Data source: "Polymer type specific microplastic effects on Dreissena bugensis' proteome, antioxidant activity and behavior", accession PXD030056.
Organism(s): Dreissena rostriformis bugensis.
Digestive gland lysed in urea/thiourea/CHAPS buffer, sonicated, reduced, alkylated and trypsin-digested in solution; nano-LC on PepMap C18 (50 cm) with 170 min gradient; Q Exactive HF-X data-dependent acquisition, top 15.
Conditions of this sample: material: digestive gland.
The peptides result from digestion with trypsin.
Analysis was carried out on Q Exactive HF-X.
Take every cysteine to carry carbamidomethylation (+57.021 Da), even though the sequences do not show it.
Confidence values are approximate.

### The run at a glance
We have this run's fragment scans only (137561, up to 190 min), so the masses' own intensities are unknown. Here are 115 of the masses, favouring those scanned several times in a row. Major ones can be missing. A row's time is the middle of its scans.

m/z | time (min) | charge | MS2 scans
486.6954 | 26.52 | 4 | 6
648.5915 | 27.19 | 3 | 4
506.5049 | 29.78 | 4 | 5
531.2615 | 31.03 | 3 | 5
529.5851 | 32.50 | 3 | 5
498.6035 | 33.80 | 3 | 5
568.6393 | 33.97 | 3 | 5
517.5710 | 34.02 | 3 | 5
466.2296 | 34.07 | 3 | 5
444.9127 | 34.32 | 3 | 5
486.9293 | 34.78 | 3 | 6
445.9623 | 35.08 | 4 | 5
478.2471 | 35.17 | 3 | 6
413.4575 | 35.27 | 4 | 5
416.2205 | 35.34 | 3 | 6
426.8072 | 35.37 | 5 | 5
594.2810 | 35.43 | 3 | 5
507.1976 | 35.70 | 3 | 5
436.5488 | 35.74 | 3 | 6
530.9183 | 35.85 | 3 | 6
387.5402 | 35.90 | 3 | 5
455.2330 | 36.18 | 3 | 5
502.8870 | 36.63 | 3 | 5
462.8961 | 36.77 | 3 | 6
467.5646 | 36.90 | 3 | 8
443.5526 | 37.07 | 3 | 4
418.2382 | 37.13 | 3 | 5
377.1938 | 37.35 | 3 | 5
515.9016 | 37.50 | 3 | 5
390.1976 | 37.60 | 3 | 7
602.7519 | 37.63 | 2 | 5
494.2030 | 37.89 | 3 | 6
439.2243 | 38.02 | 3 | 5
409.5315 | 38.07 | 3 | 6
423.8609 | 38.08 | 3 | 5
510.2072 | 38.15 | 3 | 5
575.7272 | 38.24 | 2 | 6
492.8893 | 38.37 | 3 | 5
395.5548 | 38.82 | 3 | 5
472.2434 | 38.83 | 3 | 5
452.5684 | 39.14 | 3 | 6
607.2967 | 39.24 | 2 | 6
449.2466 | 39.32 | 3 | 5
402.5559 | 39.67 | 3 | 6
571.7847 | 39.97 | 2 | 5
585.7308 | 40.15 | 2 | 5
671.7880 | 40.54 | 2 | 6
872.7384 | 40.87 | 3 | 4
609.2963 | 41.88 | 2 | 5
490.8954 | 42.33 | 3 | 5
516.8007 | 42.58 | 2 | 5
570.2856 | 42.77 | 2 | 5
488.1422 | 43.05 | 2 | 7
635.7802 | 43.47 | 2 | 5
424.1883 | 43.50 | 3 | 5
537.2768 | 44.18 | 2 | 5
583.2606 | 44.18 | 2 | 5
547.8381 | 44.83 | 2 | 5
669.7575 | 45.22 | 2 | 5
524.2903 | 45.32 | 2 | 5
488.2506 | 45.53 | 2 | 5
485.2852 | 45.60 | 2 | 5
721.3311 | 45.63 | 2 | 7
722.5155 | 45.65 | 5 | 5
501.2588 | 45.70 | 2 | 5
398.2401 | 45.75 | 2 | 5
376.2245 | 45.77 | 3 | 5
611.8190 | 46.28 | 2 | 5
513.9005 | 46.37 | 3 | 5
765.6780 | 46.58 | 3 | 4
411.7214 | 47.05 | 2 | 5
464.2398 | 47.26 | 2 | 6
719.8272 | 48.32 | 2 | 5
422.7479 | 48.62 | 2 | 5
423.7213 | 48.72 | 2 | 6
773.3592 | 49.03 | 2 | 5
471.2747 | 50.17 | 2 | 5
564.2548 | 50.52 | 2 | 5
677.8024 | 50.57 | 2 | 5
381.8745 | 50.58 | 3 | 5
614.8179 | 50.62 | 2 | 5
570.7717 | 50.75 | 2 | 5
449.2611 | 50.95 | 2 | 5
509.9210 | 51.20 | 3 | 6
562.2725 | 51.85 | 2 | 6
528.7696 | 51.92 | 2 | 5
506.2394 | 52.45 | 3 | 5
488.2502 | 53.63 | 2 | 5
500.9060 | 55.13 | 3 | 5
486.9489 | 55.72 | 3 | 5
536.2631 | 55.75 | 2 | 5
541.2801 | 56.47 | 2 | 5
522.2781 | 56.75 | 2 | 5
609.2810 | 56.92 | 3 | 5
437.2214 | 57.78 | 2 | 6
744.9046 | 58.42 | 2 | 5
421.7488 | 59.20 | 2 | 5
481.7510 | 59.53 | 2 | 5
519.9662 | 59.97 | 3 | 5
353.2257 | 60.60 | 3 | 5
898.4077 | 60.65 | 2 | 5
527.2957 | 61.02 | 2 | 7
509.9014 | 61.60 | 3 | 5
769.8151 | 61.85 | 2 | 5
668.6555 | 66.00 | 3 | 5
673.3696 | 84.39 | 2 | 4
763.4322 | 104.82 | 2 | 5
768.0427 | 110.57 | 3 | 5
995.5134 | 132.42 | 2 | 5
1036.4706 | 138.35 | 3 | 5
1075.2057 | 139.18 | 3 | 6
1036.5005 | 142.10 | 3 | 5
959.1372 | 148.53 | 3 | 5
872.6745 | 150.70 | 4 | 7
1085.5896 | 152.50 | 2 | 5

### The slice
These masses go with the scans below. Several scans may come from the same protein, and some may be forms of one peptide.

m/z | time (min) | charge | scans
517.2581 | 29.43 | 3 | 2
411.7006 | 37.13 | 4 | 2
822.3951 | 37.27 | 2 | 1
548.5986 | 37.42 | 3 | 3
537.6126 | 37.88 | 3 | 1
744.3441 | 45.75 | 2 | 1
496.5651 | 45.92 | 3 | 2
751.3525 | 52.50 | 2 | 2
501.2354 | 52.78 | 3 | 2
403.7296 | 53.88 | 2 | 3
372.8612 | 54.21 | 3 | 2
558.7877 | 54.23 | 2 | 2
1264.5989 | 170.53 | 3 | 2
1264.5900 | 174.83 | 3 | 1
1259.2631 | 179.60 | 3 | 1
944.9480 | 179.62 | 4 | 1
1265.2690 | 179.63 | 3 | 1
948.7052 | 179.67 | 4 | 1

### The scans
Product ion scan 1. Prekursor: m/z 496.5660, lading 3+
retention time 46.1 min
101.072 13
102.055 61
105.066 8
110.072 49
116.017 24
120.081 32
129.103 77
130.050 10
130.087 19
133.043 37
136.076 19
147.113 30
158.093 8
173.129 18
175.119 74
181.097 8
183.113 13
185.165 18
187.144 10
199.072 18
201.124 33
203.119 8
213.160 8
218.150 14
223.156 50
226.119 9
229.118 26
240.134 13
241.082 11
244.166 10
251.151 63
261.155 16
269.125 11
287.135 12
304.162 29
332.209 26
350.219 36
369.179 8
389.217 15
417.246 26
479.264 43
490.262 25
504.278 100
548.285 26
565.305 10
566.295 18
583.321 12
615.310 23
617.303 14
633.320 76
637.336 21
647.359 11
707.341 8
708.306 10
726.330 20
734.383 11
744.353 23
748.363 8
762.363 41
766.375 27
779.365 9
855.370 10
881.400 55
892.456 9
Matched peaks:
102.055 immonium E
110.072 immonium H
133.043 immonium C(cam)
158.093 y1-NH3
173.129 internal SL-CO
175.119 y1
183.113 internal SL-H2O
185.165 internal IV-CO
201.124 internal SL
213.160 internal IV
223.156 a2
229.118 internal VE
240.134 b4^2
251.151 b2
287.135 y2-NH3
304.162 y2
332.209 b3-H2O
350.219 b3
417.246 y3
479.264 b4
504.278 y4
548.285 b5-H2O
566.295 b5
615.310 y5-H2O
633.320 y5
726.330 b6
744.353 y6-H2O
762.363 y6
855.370 b7
Ranking:
* HIVESCEESLER [0.99]
From: NADP-dependent oxidoreductase domain-containing protein (DPMN_009317, A0A9D4MZU3, Dreissena polymorpha)

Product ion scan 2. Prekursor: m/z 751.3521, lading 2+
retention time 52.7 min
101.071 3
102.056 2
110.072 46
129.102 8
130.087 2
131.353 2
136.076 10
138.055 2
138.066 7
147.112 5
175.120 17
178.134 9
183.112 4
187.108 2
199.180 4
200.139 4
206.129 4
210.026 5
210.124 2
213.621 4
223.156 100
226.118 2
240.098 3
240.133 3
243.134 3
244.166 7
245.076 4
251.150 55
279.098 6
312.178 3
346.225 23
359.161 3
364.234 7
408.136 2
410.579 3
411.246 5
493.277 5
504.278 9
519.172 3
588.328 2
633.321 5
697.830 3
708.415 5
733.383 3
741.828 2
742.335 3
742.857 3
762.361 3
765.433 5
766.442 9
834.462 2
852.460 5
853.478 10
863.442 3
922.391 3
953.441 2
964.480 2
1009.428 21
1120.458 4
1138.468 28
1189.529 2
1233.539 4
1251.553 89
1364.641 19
Matched peaks: -
Ranking: not identified

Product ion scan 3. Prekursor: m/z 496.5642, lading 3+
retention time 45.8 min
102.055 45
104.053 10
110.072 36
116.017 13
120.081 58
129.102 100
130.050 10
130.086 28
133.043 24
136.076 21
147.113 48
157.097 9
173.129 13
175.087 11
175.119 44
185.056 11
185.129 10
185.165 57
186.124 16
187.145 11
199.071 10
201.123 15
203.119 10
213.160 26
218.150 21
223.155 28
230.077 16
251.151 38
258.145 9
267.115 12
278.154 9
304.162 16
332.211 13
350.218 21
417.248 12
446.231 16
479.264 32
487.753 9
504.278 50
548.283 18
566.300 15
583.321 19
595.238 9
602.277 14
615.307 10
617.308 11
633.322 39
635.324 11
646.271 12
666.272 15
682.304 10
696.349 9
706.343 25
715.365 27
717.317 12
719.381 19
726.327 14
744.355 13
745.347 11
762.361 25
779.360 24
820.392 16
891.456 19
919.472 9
The same precursor as scan 1 and at about the same time. Shared peaks include that scan's b5, b6, y1, y2, y3, y4, y5 and y6.
Matched peaks:
102.055 immonium E
110.072 immonium H
133.043 immonium C(cam)
175.119 y1
223.155 a2
251.151 b2
304.162 y2
332.211 b3-H2O
350.218 b3
417.248 y3
479.264 b4
504.278 y4
548.283 b5-H2O
566.300 b5
615.307 y5-H2O
633.322 y5
726.327 b6
744.355 y6-H2O
745.347 y6-NH3
762.361 y6
Ranking:
* HIVESCEESLER [0.99]
From: NADP-dependent oxidoreductase domain-containing protein (DPMN_009317, A0A9D4MZU3, Dreissena polymorpha)

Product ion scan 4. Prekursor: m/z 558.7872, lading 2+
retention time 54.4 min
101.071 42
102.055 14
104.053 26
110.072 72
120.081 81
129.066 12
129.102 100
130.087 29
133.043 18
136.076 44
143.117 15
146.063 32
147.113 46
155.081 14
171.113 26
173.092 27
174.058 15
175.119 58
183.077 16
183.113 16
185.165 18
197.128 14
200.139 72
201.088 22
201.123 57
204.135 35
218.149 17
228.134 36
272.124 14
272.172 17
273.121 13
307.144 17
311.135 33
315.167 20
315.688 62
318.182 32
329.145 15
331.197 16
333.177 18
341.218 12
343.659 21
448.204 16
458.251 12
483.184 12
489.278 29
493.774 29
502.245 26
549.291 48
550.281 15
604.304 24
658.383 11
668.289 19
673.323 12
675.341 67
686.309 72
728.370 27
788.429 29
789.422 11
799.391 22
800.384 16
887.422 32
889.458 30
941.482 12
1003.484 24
Matched peaks:
102.055 immonium E
110.072 immonium H
120.081 immonium F
129.102 y1-H2O
130.087 y1-NH3
143.117 a2
147.113 y1
171.113 b2
204.135 y2
315.167 y3-H2O
318.182 b3
333.177 y3
343.659 y6^2
448.204 y4
483.184 internal HTDE
502.245 y9^2
550.281 precursor-NH3^2
686.309 y6
799.391 y7
1003.484 y9
Ranking:
* IGFIHTDEGK [0.99]
From: a variant or close relative of NADP-dependent oxidoreductase domain-containing protein (DPMN_009317, A0A9D4MZU3, Dreissena polymorpha)

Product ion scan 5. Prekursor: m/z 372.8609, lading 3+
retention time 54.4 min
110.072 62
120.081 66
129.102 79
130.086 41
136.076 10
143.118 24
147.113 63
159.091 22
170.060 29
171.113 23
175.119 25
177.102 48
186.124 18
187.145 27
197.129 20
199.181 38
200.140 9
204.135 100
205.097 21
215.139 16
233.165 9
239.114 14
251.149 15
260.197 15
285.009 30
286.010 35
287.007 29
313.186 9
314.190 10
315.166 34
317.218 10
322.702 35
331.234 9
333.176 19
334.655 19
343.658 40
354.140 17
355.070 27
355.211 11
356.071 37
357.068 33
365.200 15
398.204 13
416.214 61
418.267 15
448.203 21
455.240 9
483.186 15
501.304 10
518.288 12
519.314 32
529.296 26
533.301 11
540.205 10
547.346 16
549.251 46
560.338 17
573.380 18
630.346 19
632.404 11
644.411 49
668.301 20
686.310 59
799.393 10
Same neutral mass as scan 4, at another charge and at about the same time. Shared peaks include scan 4's b2, y1, y2, y3, y4, y6, y6^2 and y7.
Matched peaks:
110.072 immonium H
120.081 immonium F
129.102 y1-H2O
130.086 y1-NH3
143.118 a2
147.113 y1
171.113 b2
186.124 y2-H2O
204.135 y2
315.166 y3-H2O
333.176 y3
334.655 y6-H2O^2
343.658 y6^2
354.140 internal HTD
448.203 y4
455.240 internal GFIH
483.186 internal HTDE
549.251 y5
668.301 y6-H2O
686.310 y6
799.393 y7
Ranking:
* IGFIHTDEGK [0.99]
From: a variant or close relative of NADP-dependent oxidoreductase domain-containing protein (DPMN_009317, A0A9D4MZU3, Dreissena polymorpha)

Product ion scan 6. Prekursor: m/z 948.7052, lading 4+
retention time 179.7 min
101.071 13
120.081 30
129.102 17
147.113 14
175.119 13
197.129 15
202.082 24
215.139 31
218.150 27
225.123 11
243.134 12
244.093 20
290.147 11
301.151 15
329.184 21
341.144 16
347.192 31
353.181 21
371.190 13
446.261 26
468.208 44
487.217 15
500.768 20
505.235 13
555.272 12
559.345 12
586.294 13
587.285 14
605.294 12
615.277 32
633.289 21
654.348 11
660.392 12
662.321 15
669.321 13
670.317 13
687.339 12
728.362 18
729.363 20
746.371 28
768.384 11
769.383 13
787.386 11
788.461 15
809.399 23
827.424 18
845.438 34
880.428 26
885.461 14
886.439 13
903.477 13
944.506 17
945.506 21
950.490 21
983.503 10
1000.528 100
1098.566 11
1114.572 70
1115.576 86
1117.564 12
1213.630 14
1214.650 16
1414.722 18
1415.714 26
Matched peaks:
101.071 immonium Q
120.081 immonium F
175.119 y1
290.147 y2
301.151 b3
662.321 y5
670.317 b6-NH3
809.399 y6
880.428 y7
Ranking:
* VSNICLGTM(+15.99)TFGQNTFAAIPTQADEDIAFQIMDR [0.60]
* another sequence or form [0.40]
From: NADP-dependent oxidoreductase domain-containing protein (DPMN_009317, A0A9D4MZU3, Dreissena polymorpha), if the peptide is right

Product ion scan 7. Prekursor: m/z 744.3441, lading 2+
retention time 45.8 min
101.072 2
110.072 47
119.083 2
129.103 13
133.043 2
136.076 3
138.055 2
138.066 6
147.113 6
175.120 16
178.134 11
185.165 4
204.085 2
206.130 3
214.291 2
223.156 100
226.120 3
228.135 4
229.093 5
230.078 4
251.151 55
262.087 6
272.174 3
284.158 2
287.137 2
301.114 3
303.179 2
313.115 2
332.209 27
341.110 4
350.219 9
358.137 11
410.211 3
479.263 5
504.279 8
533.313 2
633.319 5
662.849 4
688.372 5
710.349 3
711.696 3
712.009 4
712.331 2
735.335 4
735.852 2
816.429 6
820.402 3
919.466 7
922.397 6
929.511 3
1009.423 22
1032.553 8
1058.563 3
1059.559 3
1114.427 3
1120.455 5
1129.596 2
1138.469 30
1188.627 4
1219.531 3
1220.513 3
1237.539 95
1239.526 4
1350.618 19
Same neutral mass as scan 1, in a different charge state and at about the same time. Recurring here: that scan's b2, b3, b4, y1, y4 and y5.
Matched peaks:
110.072 immonium H
133.043 immonium C(cam)
175.120 y1
223.156 a2
251.151 b2
287.137 y2-NH3
332.209 b3-H2O
350.219 b3
479.263 b4
504.279 y4
633.319 y5
735.335 precursor-H2O^2
922.397 y7
1009.423 y8
1120.455 y9-H2O
1138.469 y9
1219.531 y10-H2O
1220.513 y10-NH3
1237.539 y10
1350.618 y11
Ranking:
* HIVESCEESLER [0.99]
From: NADP-dependent oxidoreductase domain-containing protein (DPMN_009317, A0A9D4MZU3, Dreissena polymorpha)

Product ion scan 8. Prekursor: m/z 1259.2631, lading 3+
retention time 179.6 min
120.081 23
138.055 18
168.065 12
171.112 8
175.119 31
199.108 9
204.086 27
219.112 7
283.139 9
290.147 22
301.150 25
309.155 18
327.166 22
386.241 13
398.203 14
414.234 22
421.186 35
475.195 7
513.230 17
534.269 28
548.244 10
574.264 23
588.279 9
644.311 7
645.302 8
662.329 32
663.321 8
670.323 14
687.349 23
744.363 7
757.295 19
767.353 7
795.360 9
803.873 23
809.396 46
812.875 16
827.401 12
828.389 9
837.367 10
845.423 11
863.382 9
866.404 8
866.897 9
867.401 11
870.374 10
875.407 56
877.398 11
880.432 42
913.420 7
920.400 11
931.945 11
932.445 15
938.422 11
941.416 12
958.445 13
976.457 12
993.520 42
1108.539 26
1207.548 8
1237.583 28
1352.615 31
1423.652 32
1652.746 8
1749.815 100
Matched peaks:
120.081 immonium F
171.112 internal LG
175.119 y1
199.108 internal PT
219.112 internal FA
283.139 b3-H2O
290.147 y2
301.150 b3
309.155 internal PTQ-H2O
327.166 internal PTQ
386.241 a4
398.203 internal PTQA
414.234 b4
421.186 y3
475.195 internal SNIC
513.230 internal PTQAD
534.269 y4
574.264 b5
644.311 y5-H2O
645.302 y5-NH3
662.329 y5
670.323 b6-NH3
687.349 b6
744.363 b7
767.353 y13-H2O^2
809.396 y6
827.401 b8-H2O
828.389 b8-NH3
845.423 b8
866.404 y15-H2O^2
866.897 y15-NH3^2
867.401 y15-NH3^2 iso1
875.407 y15^2
880.432 y7
931.945 y16^2
932.445 y16^2 iso1
958.445 b9-H2O
976.457 b9
993.520 y8
1108.539 y9
1207.548 b11-NH3
1237.583 y10
1352.615 y11
1423.652 y12
1652.746 y14
1749.815 y15
Ranking:
* VSNICLGTMTFGQNTFAAIPTQADEDIAFQIMDR [0.99]
From: NADP-dependent oxidoreductase domain-containing protein (DPMN_009317, A0A9D4MZU3, Dreissena polymorpha)

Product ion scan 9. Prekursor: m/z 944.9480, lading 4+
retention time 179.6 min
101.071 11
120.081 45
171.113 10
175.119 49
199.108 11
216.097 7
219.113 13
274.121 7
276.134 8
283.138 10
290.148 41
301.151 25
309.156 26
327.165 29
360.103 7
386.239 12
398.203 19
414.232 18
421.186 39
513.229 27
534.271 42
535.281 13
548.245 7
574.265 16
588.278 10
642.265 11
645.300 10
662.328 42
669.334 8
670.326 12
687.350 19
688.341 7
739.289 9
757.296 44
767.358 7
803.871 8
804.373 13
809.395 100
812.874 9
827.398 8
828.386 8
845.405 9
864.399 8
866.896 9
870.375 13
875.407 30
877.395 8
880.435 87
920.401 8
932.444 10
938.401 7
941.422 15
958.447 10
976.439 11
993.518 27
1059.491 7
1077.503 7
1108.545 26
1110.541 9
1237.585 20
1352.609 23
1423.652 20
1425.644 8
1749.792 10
Matched peaks:
101.071 immonium Q
120.081 immonium F
171.113 internal LG
175.119 y1
199.108 internal PT
216.097 internal NT
219.113 internal FA
274.121 internal IC
276.134 internal FQ
283.138 b3-H2O
290.148 y2
301.151 b3
309.156 internal PTQ-H2O
327.165 internal PTQ
360.103 internal DED
386.239 a4
398.203 internal PTQA
414.232 b4
421.186 y3
513.229 internal PTQAD
534.271 y4
574.265 b5
645.300 y5-NH3
662.328 y5
669.334 b6-H2O
670.326 b6-NH3
687.350 b6
767.358 y13-H2O^2
809.395 y6
828.386 b8-NH3
866.896 y15-NH3^2
875.407 y15^2
880.435 y7
958.447 b9-H2O
993.518 y8
1059.491 b10-H2O
1077.503 b10
1108.545 y9
1237.585 y10
1352.609 y11
1423.652 y12
Ranking:
* VSNICLGTMTFGQNTFAAIPTQADEDIAFQIMDR with an M+1 precursor [0.90]
* VSNICLGTMTFGQN(+0.98)TFAAIPTQADEDIAFQIMDR [0.05]
The extra dalton could be deamidation or an isotope peak.
From: NADP-dependent oxidoreductase domain-containing protein (DPMN_009317, A0A9D4MZU3, Dreissena polymorpha)

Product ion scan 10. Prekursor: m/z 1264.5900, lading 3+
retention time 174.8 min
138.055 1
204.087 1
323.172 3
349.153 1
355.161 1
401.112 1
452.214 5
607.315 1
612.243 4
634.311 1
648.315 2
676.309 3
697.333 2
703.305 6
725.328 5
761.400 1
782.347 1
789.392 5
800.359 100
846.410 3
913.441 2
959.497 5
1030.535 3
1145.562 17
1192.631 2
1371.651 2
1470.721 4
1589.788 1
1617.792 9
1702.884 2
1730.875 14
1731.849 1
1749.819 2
Matched peaks:
1749.819 y15
Ranking:
* VSNICLGTM(+15.99)TFGQNTFAAIPTQADEDIAFQIMDR [0.55]
* VSNICLGTMTFGQNTFAAIPTQADEDIAFQIM(+15.99)DR [0.05]
* another sequence or form [0.40]
Too few site-determining ions to place the modification firmly.
From: NADP-dependent oxidoreductase domain-containing protein (DPMN_009317, A0A9D4MZU3, Dreissena polymorpha), if the peptide is right

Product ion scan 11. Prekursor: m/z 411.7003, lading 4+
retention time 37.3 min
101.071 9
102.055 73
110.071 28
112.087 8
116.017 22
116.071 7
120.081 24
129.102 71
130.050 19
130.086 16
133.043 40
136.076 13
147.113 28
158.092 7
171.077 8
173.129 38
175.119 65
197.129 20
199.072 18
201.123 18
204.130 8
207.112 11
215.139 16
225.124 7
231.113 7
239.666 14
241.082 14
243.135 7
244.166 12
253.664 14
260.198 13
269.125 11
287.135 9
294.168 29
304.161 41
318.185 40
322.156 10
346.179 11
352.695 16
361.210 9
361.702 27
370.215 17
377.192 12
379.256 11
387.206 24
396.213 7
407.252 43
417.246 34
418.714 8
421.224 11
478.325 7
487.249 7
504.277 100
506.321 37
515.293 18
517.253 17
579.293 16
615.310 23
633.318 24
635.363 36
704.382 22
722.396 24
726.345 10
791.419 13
Against scan 1, the neutral mass is about 156.10 Da heavier. Shared peaks include scan 1's y1, y2, y3, y4 and y5. Shifted by that mass, divided by the ion's charge: that scan's b2 to 407.252 (b3 here), b3 to 506.321 (b4 here), b4 to 635.363 (b5 here), b4^2 to 318.185 (b5^2 here), b5 to 722.396 (b6 here).
Matched peaks:
102.055 immonium E
110.071 immonium H
112.087 immonium R-NH3
133.043 immonium C(cam)
158.092 y1-NH3
173.129 internal SL-CO
175.119 y1
201.123 internal SL
204.130 b3^2
215.139 internal LE-CO
225.124 internal LE-H2O
243.135 internal LE
253.664 b4^2
287.135 y2-NH3
294.168 b2
304.161 y2
318.185 b5^2
352.695 b6-H2O^2
361.702 b6^2
379.256 a3
407.252 b3
417.246 y3
478.325 a4
487.249 y4-NH3
504.277 y4
506.321 b4
615.310 y5-H2O
633.318 y5
635.363 b5
704.382 b6-H2O
722.396 b6
Ranking:
* RHIVESCEESLER [0.99]
From: NADP-dependent oxidoreductase domain-containing protein (DPMN_009317, A0A9D4MZU3, Dreissena polymorpha)

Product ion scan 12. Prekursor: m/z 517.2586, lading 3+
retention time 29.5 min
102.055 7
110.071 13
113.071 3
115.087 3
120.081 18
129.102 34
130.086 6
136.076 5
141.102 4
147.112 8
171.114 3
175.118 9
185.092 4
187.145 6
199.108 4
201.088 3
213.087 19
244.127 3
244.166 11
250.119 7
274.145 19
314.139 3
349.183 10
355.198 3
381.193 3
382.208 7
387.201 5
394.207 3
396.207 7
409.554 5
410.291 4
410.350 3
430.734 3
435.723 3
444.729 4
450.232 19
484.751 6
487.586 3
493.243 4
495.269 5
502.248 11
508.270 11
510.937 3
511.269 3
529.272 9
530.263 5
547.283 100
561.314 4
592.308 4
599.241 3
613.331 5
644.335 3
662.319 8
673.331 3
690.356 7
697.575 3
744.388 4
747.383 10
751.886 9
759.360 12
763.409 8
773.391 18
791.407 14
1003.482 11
Matched peaks:
102.055 immonium E
120.081 immonium F
171.114 internal TP-CO
175.118 y1
185.092 internal PD-CO
199.108 internal TP
213.087 internal PD
274.145 y5^2
349.183 y3
387.201 b6-H2O^2
396.207 b6^2
435.723 b7-H2O^2
444.729 b7^2
450.232 y4
493.243 b8-H2O^2
502.248 b8^2
529.272 y5-H2O
530.263 y5-NH3
547.283 y5
561.314 b4
662.319 y6
673.331 b5-NH3
690.356 b5
759.360 y7
763.409 a6
773.391 b6-H2O
791.407 b6
1003.482 b8
Ranking:
* FKREETPDPTSSR [0.99]
From: a variant or close relative of NADP-dependent oxidoreductase domain-containing protein (DPMN_009317, A0A9D4MZU3, Dreissena polymorpha)

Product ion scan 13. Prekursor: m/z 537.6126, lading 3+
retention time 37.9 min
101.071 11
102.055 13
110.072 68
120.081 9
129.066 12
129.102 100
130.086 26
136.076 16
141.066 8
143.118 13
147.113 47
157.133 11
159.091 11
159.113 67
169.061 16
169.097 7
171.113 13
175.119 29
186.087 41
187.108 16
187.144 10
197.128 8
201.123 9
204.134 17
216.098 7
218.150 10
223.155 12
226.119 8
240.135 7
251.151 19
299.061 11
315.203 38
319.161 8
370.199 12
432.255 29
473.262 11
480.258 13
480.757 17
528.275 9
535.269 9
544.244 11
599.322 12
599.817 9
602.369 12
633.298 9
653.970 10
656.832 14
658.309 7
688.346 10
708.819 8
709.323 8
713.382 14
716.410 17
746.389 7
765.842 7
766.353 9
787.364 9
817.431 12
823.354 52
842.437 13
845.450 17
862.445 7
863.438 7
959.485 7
Matched peaks: -
Ranking: no peptide assigned

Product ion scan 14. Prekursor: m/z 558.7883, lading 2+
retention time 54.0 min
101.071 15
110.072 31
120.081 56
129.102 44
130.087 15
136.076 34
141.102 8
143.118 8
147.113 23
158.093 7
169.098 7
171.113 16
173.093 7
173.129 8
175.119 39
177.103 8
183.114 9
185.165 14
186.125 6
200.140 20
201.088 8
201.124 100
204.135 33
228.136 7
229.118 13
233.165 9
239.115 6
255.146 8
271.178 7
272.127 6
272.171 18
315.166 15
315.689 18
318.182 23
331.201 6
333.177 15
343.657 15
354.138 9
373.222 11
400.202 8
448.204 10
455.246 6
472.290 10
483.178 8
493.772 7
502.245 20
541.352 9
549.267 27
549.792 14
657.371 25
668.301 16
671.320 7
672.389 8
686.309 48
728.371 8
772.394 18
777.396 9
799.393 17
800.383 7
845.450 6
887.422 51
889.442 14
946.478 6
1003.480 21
The same neutral mass as scan 5, at another charge and at about the same time. The peaks in common include scan 5's b2, y1, y2, y3, y4, y6, y6^2 and y7.
Matched peaks:
110.072 immonium H
120.081 immonium F
129.102 y1-H2O
130.087 y1-NH3
143.118 a2
147.113 y1
171.113 b2
186.125 y2-H2O
204.135 y2
315.166 y3-H2O
318.182 b3
333.177 y3
343.657 y6^2
400.202 y7^2
448.204 y4
502.245 y9^2
668.301 y6-H2O
686.309 y6
799.393 y7
1003.480 y9
Ranking:
* IGFIHTDEGK [0.99]
From: a variant or close relative of NADP-dependent oxidoreductase domain-containing protein (DPMN_009317, A0A9D4MZU3, Dreissena polymorpha)

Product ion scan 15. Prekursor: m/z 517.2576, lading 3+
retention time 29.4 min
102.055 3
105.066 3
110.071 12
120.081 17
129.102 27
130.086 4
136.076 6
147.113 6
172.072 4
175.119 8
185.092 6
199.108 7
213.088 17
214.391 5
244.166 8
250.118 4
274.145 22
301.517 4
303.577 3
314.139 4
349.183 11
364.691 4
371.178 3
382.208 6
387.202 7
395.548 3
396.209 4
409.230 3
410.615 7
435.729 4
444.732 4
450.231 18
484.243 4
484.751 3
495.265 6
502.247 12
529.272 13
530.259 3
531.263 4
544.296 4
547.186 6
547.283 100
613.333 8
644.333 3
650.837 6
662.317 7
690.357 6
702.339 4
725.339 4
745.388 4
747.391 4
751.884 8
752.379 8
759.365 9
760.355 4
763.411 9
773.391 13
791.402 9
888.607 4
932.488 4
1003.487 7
The same precursor as scan 12 and at about the same time. Recurring here: that scan's b8^2, y1, y3, y4, y5, y5^2, y6 and y7.
Matched peaks:
102.055 immonium E
120.081 immonium F
175.119 y1
185.092 internal PD-CO
199.108 internal TP
213.088 internal PD
274.145 y5^2
349.183 y3
371.178 y7-H2O^2
387.202 b6-H2O^2
396.209 b6^2
435.729 b7-H2O^2
444.732 b7^2
450.231 y4
502.247 b8^2
529.272 y5-H2O
530.259 y5-NH3
547.283 y5
662.317 y6
690.357 b5
759.365 y7
763.411 a6
773.391 b6-H2O
791.402 b6
1003.487 b8
Ranking:
* FKREETPDPTSSR [0.99]
From: a variant or close relative of NADP-dependent oxidoreductase domain-containing protein (DPMN_009317, A0A9D4MZU3, Dreissena polymorpha)

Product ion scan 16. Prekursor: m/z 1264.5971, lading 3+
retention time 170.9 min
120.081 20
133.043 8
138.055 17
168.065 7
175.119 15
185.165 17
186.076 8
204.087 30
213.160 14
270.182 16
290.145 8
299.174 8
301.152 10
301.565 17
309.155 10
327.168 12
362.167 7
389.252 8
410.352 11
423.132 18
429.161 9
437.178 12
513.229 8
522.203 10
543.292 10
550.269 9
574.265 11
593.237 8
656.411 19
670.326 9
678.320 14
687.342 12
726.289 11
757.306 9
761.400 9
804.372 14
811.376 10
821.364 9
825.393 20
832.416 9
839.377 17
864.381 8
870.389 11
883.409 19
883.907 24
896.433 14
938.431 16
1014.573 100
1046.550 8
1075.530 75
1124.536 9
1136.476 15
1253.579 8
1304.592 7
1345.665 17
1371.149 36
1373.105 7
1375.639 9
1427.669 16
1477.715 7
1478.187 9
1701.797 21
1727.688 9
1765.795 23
Compared with scan 8, this peptide measures about 16.00 Da heavier. The peaks in common include that scan's b3, b5, b6, y1 and y2. Shifted by that mass: that scan's y3 to 437.178, y4 to 550.269, y5 to 678.320, y6 to 825.393, y7 to 896.433.
Matched peaks:
120.081 immonium F
133.043 immonium C(cam)
175.119 y1
290.145 y2
301.152 b3
309.155 internal PTQ-H2O
327.168 internal PTQ
437.178 y3
513.229 internal PTQAD
550.269 y4
574.265 b5
670.326 b6-NH3
678.320 y5
687.342 b6
825.393 y6
883.409 y15^2
883.907 y15^2 iso1
896.433 y7
1075.530 y19-H2O^2
1124.536 y9
1253.579 y10
1375.639 y12-CH4SO
1701.797 y15-CH4SO
1765.795 y15
Ranking:
* VSNICLGTMTFGQNTFAAIPTQADEDIAFQIM(+15.99)DR [0.90]
From: NADP-dependent oxidoreductase domain-containing protein (DPMN_009317, A0A9D4MZU3, Dreissena polymorpha)

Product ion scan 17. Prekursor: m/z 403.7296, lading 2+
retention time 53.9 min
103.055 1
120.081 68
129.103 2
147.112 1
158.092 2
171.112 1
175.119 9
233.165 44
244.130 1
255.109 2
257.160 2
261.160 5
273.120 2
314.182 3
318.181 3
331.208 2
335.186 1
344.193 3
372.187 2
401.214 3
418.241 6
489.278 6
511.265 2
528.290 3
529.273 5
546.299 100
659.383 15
Matched peaks:
120.081 immonium F
158.092 y1-NH3
171.112 internal LG
175.119 y1
233.165 a2
244.130 internal SGV
257.160 y2-NH3
261.160 b2
273.120 internal GASG
314.182 y3-NH3
318.181 b3
331.208 y3
401.214 y4-NH3
418.241 y4
489.278 y5
528.290 y6-H2O
529.273 y6-NH3
546.299 y6
659.383 y7
Ranking:
* FLGASGVR [0.99]
From: NADP-dependent oxidoreductase domain-containing protein (DPMN_009317, A0A9D4MZU3, Dreissena polymorpha)

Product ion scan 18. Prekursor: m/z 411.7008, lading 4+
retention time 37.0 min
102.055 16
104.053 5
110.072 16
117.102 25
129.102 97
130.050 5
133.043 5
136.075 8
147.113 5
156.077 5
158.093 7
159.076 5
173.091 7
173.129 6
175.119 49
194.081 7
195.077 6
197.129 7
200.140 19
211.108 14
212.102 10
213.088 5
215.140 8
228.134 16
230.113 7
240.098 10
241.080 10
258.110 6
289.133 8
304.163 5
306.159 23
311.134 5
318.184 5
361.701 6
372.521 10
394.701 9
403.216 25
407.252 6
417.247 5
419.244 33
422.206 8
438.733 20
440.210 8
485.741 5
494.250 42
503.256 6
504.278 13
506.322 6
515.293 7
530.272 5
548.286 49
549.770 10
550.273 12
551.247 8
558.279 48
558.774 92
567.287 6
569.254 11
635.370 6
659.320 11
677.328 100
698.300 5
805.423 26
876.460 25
Same precursor as scan 11 and at about the same time. The peaks in common include that scan's b4, b5, b5^2, b6^2, y1, y2, y3 and y4.
Matched peaks:
102.055 immonium E
110.072 immonium H
133.043 immonium C(cam)
158.093 y1-NH3
175.119 y1
304.163 y2
318.184 b5^2
361.701 b6^2
407.252 b3
417.247 y3
504.278 y4
506.322 b4
635.370 b5
Ranking:
* RHIVESCEESLER [0.90]
From: NADP-dependent oxidoreductase domain-containing protein (DPMN_009317, A0A9D4MZU3, Dreissena polymorpha)

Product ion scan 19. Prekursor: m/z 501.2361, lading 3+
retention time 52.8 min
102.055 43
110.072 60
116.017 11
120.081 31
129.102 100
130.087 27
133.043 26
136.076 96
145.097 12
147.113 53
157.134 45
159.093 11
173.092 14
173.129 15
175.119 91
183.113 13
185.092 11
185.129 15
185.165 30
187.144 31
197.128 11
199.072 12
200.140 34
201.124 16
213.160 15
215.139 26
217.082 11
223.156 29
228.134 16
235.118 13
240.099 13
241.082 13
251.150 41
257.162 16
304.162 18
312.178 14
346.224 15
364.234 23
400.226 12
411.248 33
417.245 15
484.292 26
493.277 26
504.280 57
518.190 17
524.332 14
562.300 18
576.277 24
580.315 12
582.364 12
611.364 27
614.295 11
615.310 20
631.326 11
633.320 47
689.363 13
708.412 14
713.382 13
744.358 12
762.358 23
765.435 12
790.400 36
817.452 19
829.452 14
Matched peaks:
102.055 immonium E
110.072 immonium H
133.043 immonium C(cam)
175.119 y1
223.156 a2
251.150 b2
304.162 y2
417.245 y3
493.277 b4
504.280 y4
562.300 b5-H2O
580.315 b5
615.310 y5-H2O
633.320 y5
744.358 y6-H2O
762.358 y6
Ranking:
* HIVE(+14.02)SCEESLER [0.35]
* another sequence or form [0.65]
From: NADP-dependent oxidoreductase domain-containing protein (DPMN_009317, A0A9D4MZU3, Dreissena polymorpha), if the peptide is right

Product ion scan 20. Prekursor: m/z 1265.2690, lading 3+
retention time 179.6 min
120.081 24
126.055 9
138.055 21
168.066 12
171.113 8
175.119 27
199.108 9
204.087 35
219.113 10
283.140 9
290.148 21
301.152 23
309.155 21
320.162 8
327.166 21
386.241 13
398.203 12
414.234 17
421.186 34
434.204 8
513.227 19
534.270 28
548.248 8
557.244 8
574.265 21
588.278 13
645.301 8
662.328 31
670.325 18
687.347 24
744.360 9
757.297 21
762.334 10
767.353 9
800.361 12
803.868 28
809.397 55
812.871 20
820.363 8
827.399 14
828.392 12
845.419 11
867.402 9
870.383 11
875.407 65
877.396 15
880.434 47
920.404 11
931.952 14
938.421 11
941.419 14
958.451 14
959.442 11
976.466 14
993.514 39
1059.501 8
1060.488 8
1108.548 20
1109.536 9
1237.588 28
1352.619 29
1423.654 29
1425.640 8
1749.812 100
Matched peaks:
120.081 immonium F
171.113 internal LG
175.119 y1
199.108 internal PT
219.113 internal FA
283.140 b3-H2O
290.148 y2
301.152 b3
309.155 internal PTQ-H2O
320.162 internal TFA
327.166 internal PTQ
386.241 a4
398.203 internal PTQA
414.234 b4
421.186 y3
434.204 internal TFGQ
513.227 internal PTQAD
534.270 y4
557.244 b5-NH3
574.265 b5
645.301 y5-NH3
662.328 y5
670.325 b6-NH3
687.347 b6
767.353 y13-H2O^2
809.397 y6
827.399 b8-H2O
828.392 b8-NH3
845.419 b8
875.407 y15^2
880.434 y7
931.952 y16^2
993.514 y8
1108.548 y9
1237.588 y10
1352.619 y11
1423.654 y12
1425.640 b13
1749.812 y15
Ranking:
* VSNICLGTM(+15.99)TFGQNTFAAIPTQADEDIAFQIMDR with an M+2 precursor [0.95]
From: NADP-dependent oxidoreductase domain-containing protein (DPMN_009317, A0A9D4MZU3, Dreissena polymorpha)

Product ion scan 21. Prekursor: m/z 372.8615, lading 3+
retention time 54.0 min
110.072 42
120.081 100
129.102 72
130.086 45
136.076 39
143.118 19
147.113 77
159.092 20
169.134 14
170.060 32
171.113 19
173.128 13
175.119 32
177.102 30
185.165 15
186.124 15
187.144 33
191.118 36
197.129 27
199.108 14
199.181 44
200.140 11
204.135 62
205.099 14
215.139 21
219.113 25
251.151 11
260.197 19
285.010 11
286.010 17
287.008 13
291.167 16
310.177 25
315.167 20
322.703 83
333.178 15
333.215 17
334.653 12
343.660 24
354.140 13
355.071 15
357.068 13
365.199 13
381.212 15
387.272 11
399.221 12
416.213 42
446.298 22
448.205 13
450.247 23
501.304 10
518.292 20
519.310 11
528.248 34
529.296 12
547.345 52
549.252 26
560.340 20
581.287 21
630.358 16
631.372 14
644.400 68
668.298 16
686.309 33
The same neutral mass as scan 14, in a different charge state and at about the same time. Shared peaks include scan 14's b2, y1, y2, y3, y4, y6 and y6^2.
Matched peaks:
110.072 immonium H
120.081 immonium F
129.102 y1-H2O
130.086 y1-NH3
143.118 a2
147.113 y1
171.113 b2
186.124 y2-H2O
204.135 y2
315.167 y3-H2O
333.178 y3
334.653 y6-H2O^2
343.660 y6^2
354.140 internal HTD
448.205 y4
549.252 y5
668.298 y6-H2O
686.309 y6
Ranking:
* IGFIHTDEGK [0.99]
From: a variant or close relative of NADP-dependent oxidoreductase domain-containing protein (DPMN_009317, A0A9D4MZU3, Dreissena polymorpha)

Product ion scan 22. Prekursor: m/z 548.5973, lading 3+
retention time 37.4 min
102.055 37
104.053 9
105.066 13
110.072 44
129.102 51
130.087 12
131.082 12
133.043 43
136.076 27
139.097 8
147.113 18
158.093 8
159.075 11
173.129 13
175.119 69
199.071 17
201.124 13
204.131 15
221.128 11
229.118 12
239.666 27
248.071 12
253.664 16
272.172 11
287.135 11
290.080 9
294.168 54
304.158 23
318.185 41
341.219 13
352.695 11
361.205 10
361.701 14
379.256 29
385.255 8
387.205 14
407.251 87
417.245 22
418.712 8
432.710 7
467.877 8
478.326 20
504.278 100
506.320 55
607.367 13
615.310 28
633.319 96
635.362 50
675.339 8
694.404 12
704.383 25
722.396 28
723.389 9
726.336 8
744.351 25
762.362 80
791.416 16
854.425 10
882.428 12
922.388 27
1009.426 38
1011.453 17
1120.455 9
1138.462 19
The same neutral mass as scan 11, in a different charge state and at about the same time. Shared peaks include that scan's b5^2, b6, b6^2, y1, y2, y3, y4 and y5.
Matched peaks:
102.055 immonium E
110.072 immonium H
133.043 immonium C(cam)
158.093 y1-NH3
173.129 internal SL-CO
175.119 y1
201.124 internal SL
204.131 b3^2
229.118 internal VE
248.071 internal SC
253.664 b4^2
287.135 y2-NH3
290.080 internal CE
294.168 b2
304.158 y2
318.185 b5^2
352.695 b6-H2O^2
361.701 b6^2
379.256 a3
407.251 b3
417.245 y3
432.710 b7-H2O^2
478.326 a4
504.278 y4
506.320 b4
607.367 a5
615.310 y5-H2O
633.319 y5
635.362 b5
694.404 a6
704.383 b6-H2O
722.396 b6
726.336 b12-H2O^2
744.351 y12^2
762.362 y6
854.425 a7
882.428 b7
922.388 y7
1009.426 y8
1120.455 y9-H2O
1138.462 y9
Ranking:
* RHIVESCEESLER [0.99]
From: NADP-dependent oxidoreductase domain-containing protein (DPMN_009317, A0A9D4MZU3, Dreissena polymorpha)

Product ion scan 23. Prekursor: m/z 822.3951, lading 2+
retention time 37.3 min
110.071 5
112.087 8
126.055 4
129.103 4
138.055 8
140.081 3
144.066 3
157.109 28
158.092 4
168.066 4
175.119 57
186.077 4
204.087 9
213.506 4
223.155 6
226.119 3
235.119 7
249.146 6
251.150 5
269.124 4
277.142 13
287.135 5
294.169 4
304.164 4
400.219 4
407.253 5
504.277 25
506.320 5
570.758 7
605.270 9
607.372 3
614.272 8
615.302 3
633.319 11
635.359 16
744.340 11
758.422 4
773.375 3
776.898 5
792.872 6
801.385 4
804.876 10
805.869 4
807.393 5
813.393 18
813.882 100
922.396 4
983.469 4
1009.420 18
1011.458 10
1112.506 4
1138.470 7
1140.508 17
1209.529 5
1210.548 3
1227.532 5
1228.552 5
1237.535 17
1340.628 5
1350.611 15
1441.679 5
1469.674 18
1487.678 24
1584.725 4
Same neutral mass as scan 18, in a different charge state and at about the same time. Recurring here: that scan's b3, b4, b5, y1, y2 and y4.
Matched peaks:
110.071 immonium H
112.087 immonium R-NH3
157.109 y1-H2O
158.092 y1-NH3
175.119 y1
223.155 internal HI-CO
251.150 internal HI
277.142 b2-NH3
287.135 y2-NH3
294.169 b2
304.164 y2
400.219 y3-NH3
407.253 b3
504.277 y4
506.320 b4
570.758 b9^2
605.270 b10-H2O^2
614.272 b10^2
615.302 y5-H2O
633.319 y5
635.359 b5
744.340 y12^2
813.393 precursor-H2O^2
813.882 precursor-NH3^2
922.396 y7
983.469 a8
1009.420 y8
1011.458 b8
1138.470 y9
1140.508 b9
1209.529 b10-H2O
1227.532 b10
1237.535 y10
1340.628 b11
1350.611 y11
1441.679 a12
1469.674 b12
1487.678 y12
Ranking:
* RHIVESCEESLER [0.99]
From: NADP-dependent oxidoreductase domain-containing protein (DPMN_009317, A0A9D4MZU3, Dreissena polymorpha)

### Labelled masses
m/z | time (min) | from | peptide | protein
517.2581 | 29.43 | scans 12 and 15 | FKREETPDPTSSR | a variant or close relative of NADP-dependent oxidoreductase domain-containing protein (A0A9D4MZU3)
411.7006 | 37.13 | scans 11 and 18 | RHIVESCEESLER | NADP-dependent oxidoreductase domain-containing protein (A0A9D4MZU3)
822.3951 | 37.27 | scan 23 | RHIVESCEESLER | NADP-dependent oxidoreductase domain-containing protein (A0A9D4MZU3)
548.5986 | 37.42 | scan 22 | RHIVESCEESLER | NADP-dependent oxidoreductase domain-containing protein (A0A9D4MZU3)
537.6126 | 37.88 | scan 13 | not assigned | -
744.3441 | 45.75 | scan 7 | HIVESCEESLER | NADP-dependent oxidoreductase domain-containing protein (A0A9D4MZU3)
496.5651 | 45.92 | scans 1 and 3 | HIVESCEESLER | NADP-dependent oxidoreductase domain-containing protein (A0A9D4MZU3)
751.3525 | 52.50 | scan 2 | not assigned | -
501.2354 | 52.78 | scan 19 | HIVE(+14.02)SCEESLER (only a guess) | NADP-dependent oxidoreductase domain-containing protein (A0A9D4MZU3), if the peptide is right
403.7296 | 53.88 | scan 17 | FLGASGVR | NADP-dependent oxidoreductase domain-containing protein (A0A9D4MZU3)
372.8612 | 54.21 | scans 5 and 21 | IGFIHTDEGK | a variant or close relative of NADP-dependent oxidoreductase domain-containing protein (A0A9D4MZU3)
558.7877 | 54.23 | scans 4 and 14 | IGFIHTDEGK | a variant or close relative of NADP-dependent oxidoreductase domain-containing protein (A0A9D4MZU3)
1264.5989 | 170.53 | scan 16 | VSNICLGTMTFGQNTFAAIPTQADEDIAFQIM(+15.99)DR | NADP-dependent oxidoreductase domain-containing protein (A0A9D4MZU3)
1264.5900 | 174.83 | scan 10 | VSNICLGTM(+15.99)TFGQNTFAAIPTQADEDIAFQIMDR (uncertain) | NADP-dependent oxidoreductase domain-containing protein (A0A9D4MZU3), if the peptide is right
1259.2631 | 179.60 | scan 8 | VSNICLGTMTFGQNTFAAIPTQADEDIAFQIMDR | NADP-dependent oxidoreductase domain-containing protein (A0A9D4MZU3)
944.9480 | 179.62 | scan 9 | VSNICLGTMTFGQNTFAAIPTQADEDIAFQIMDR with an M+1 precursor | NADP-dependent oxidoreductase domain-containing protein (A0A9D4MZU3)
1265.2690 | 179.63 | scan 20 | VSNICLGTM(+15.99)TFGQNTFAAIPTQADEDIAFQIMDR with an M+2 precursor | NADP-dependent oxidoreductase domain-containing protein (A0A9D4MZU3)
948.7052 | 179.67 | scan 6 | VSNICLGTM(+15.99)TFGQNTFAAIPTQADEDIAFQIMDR (uncertain) | NADP-dependent oxidoreductase domain-containing protein (A0A9D4MZU3), if the peptide is right

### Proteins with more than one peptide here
- Scans 1, 3, 4, 5, 7, 8, 9, 11, 12, 14, 15, 16, 17, 18, 20, 21, 22 and 23: 6 peptides of NADP-dependent oxidoreductase domain-containing protein (DPMN_009317, A0A9D4MZU3, Dreissena polymorpha) or of its close relatives. Scans 6, 10 and 19 may belong here too.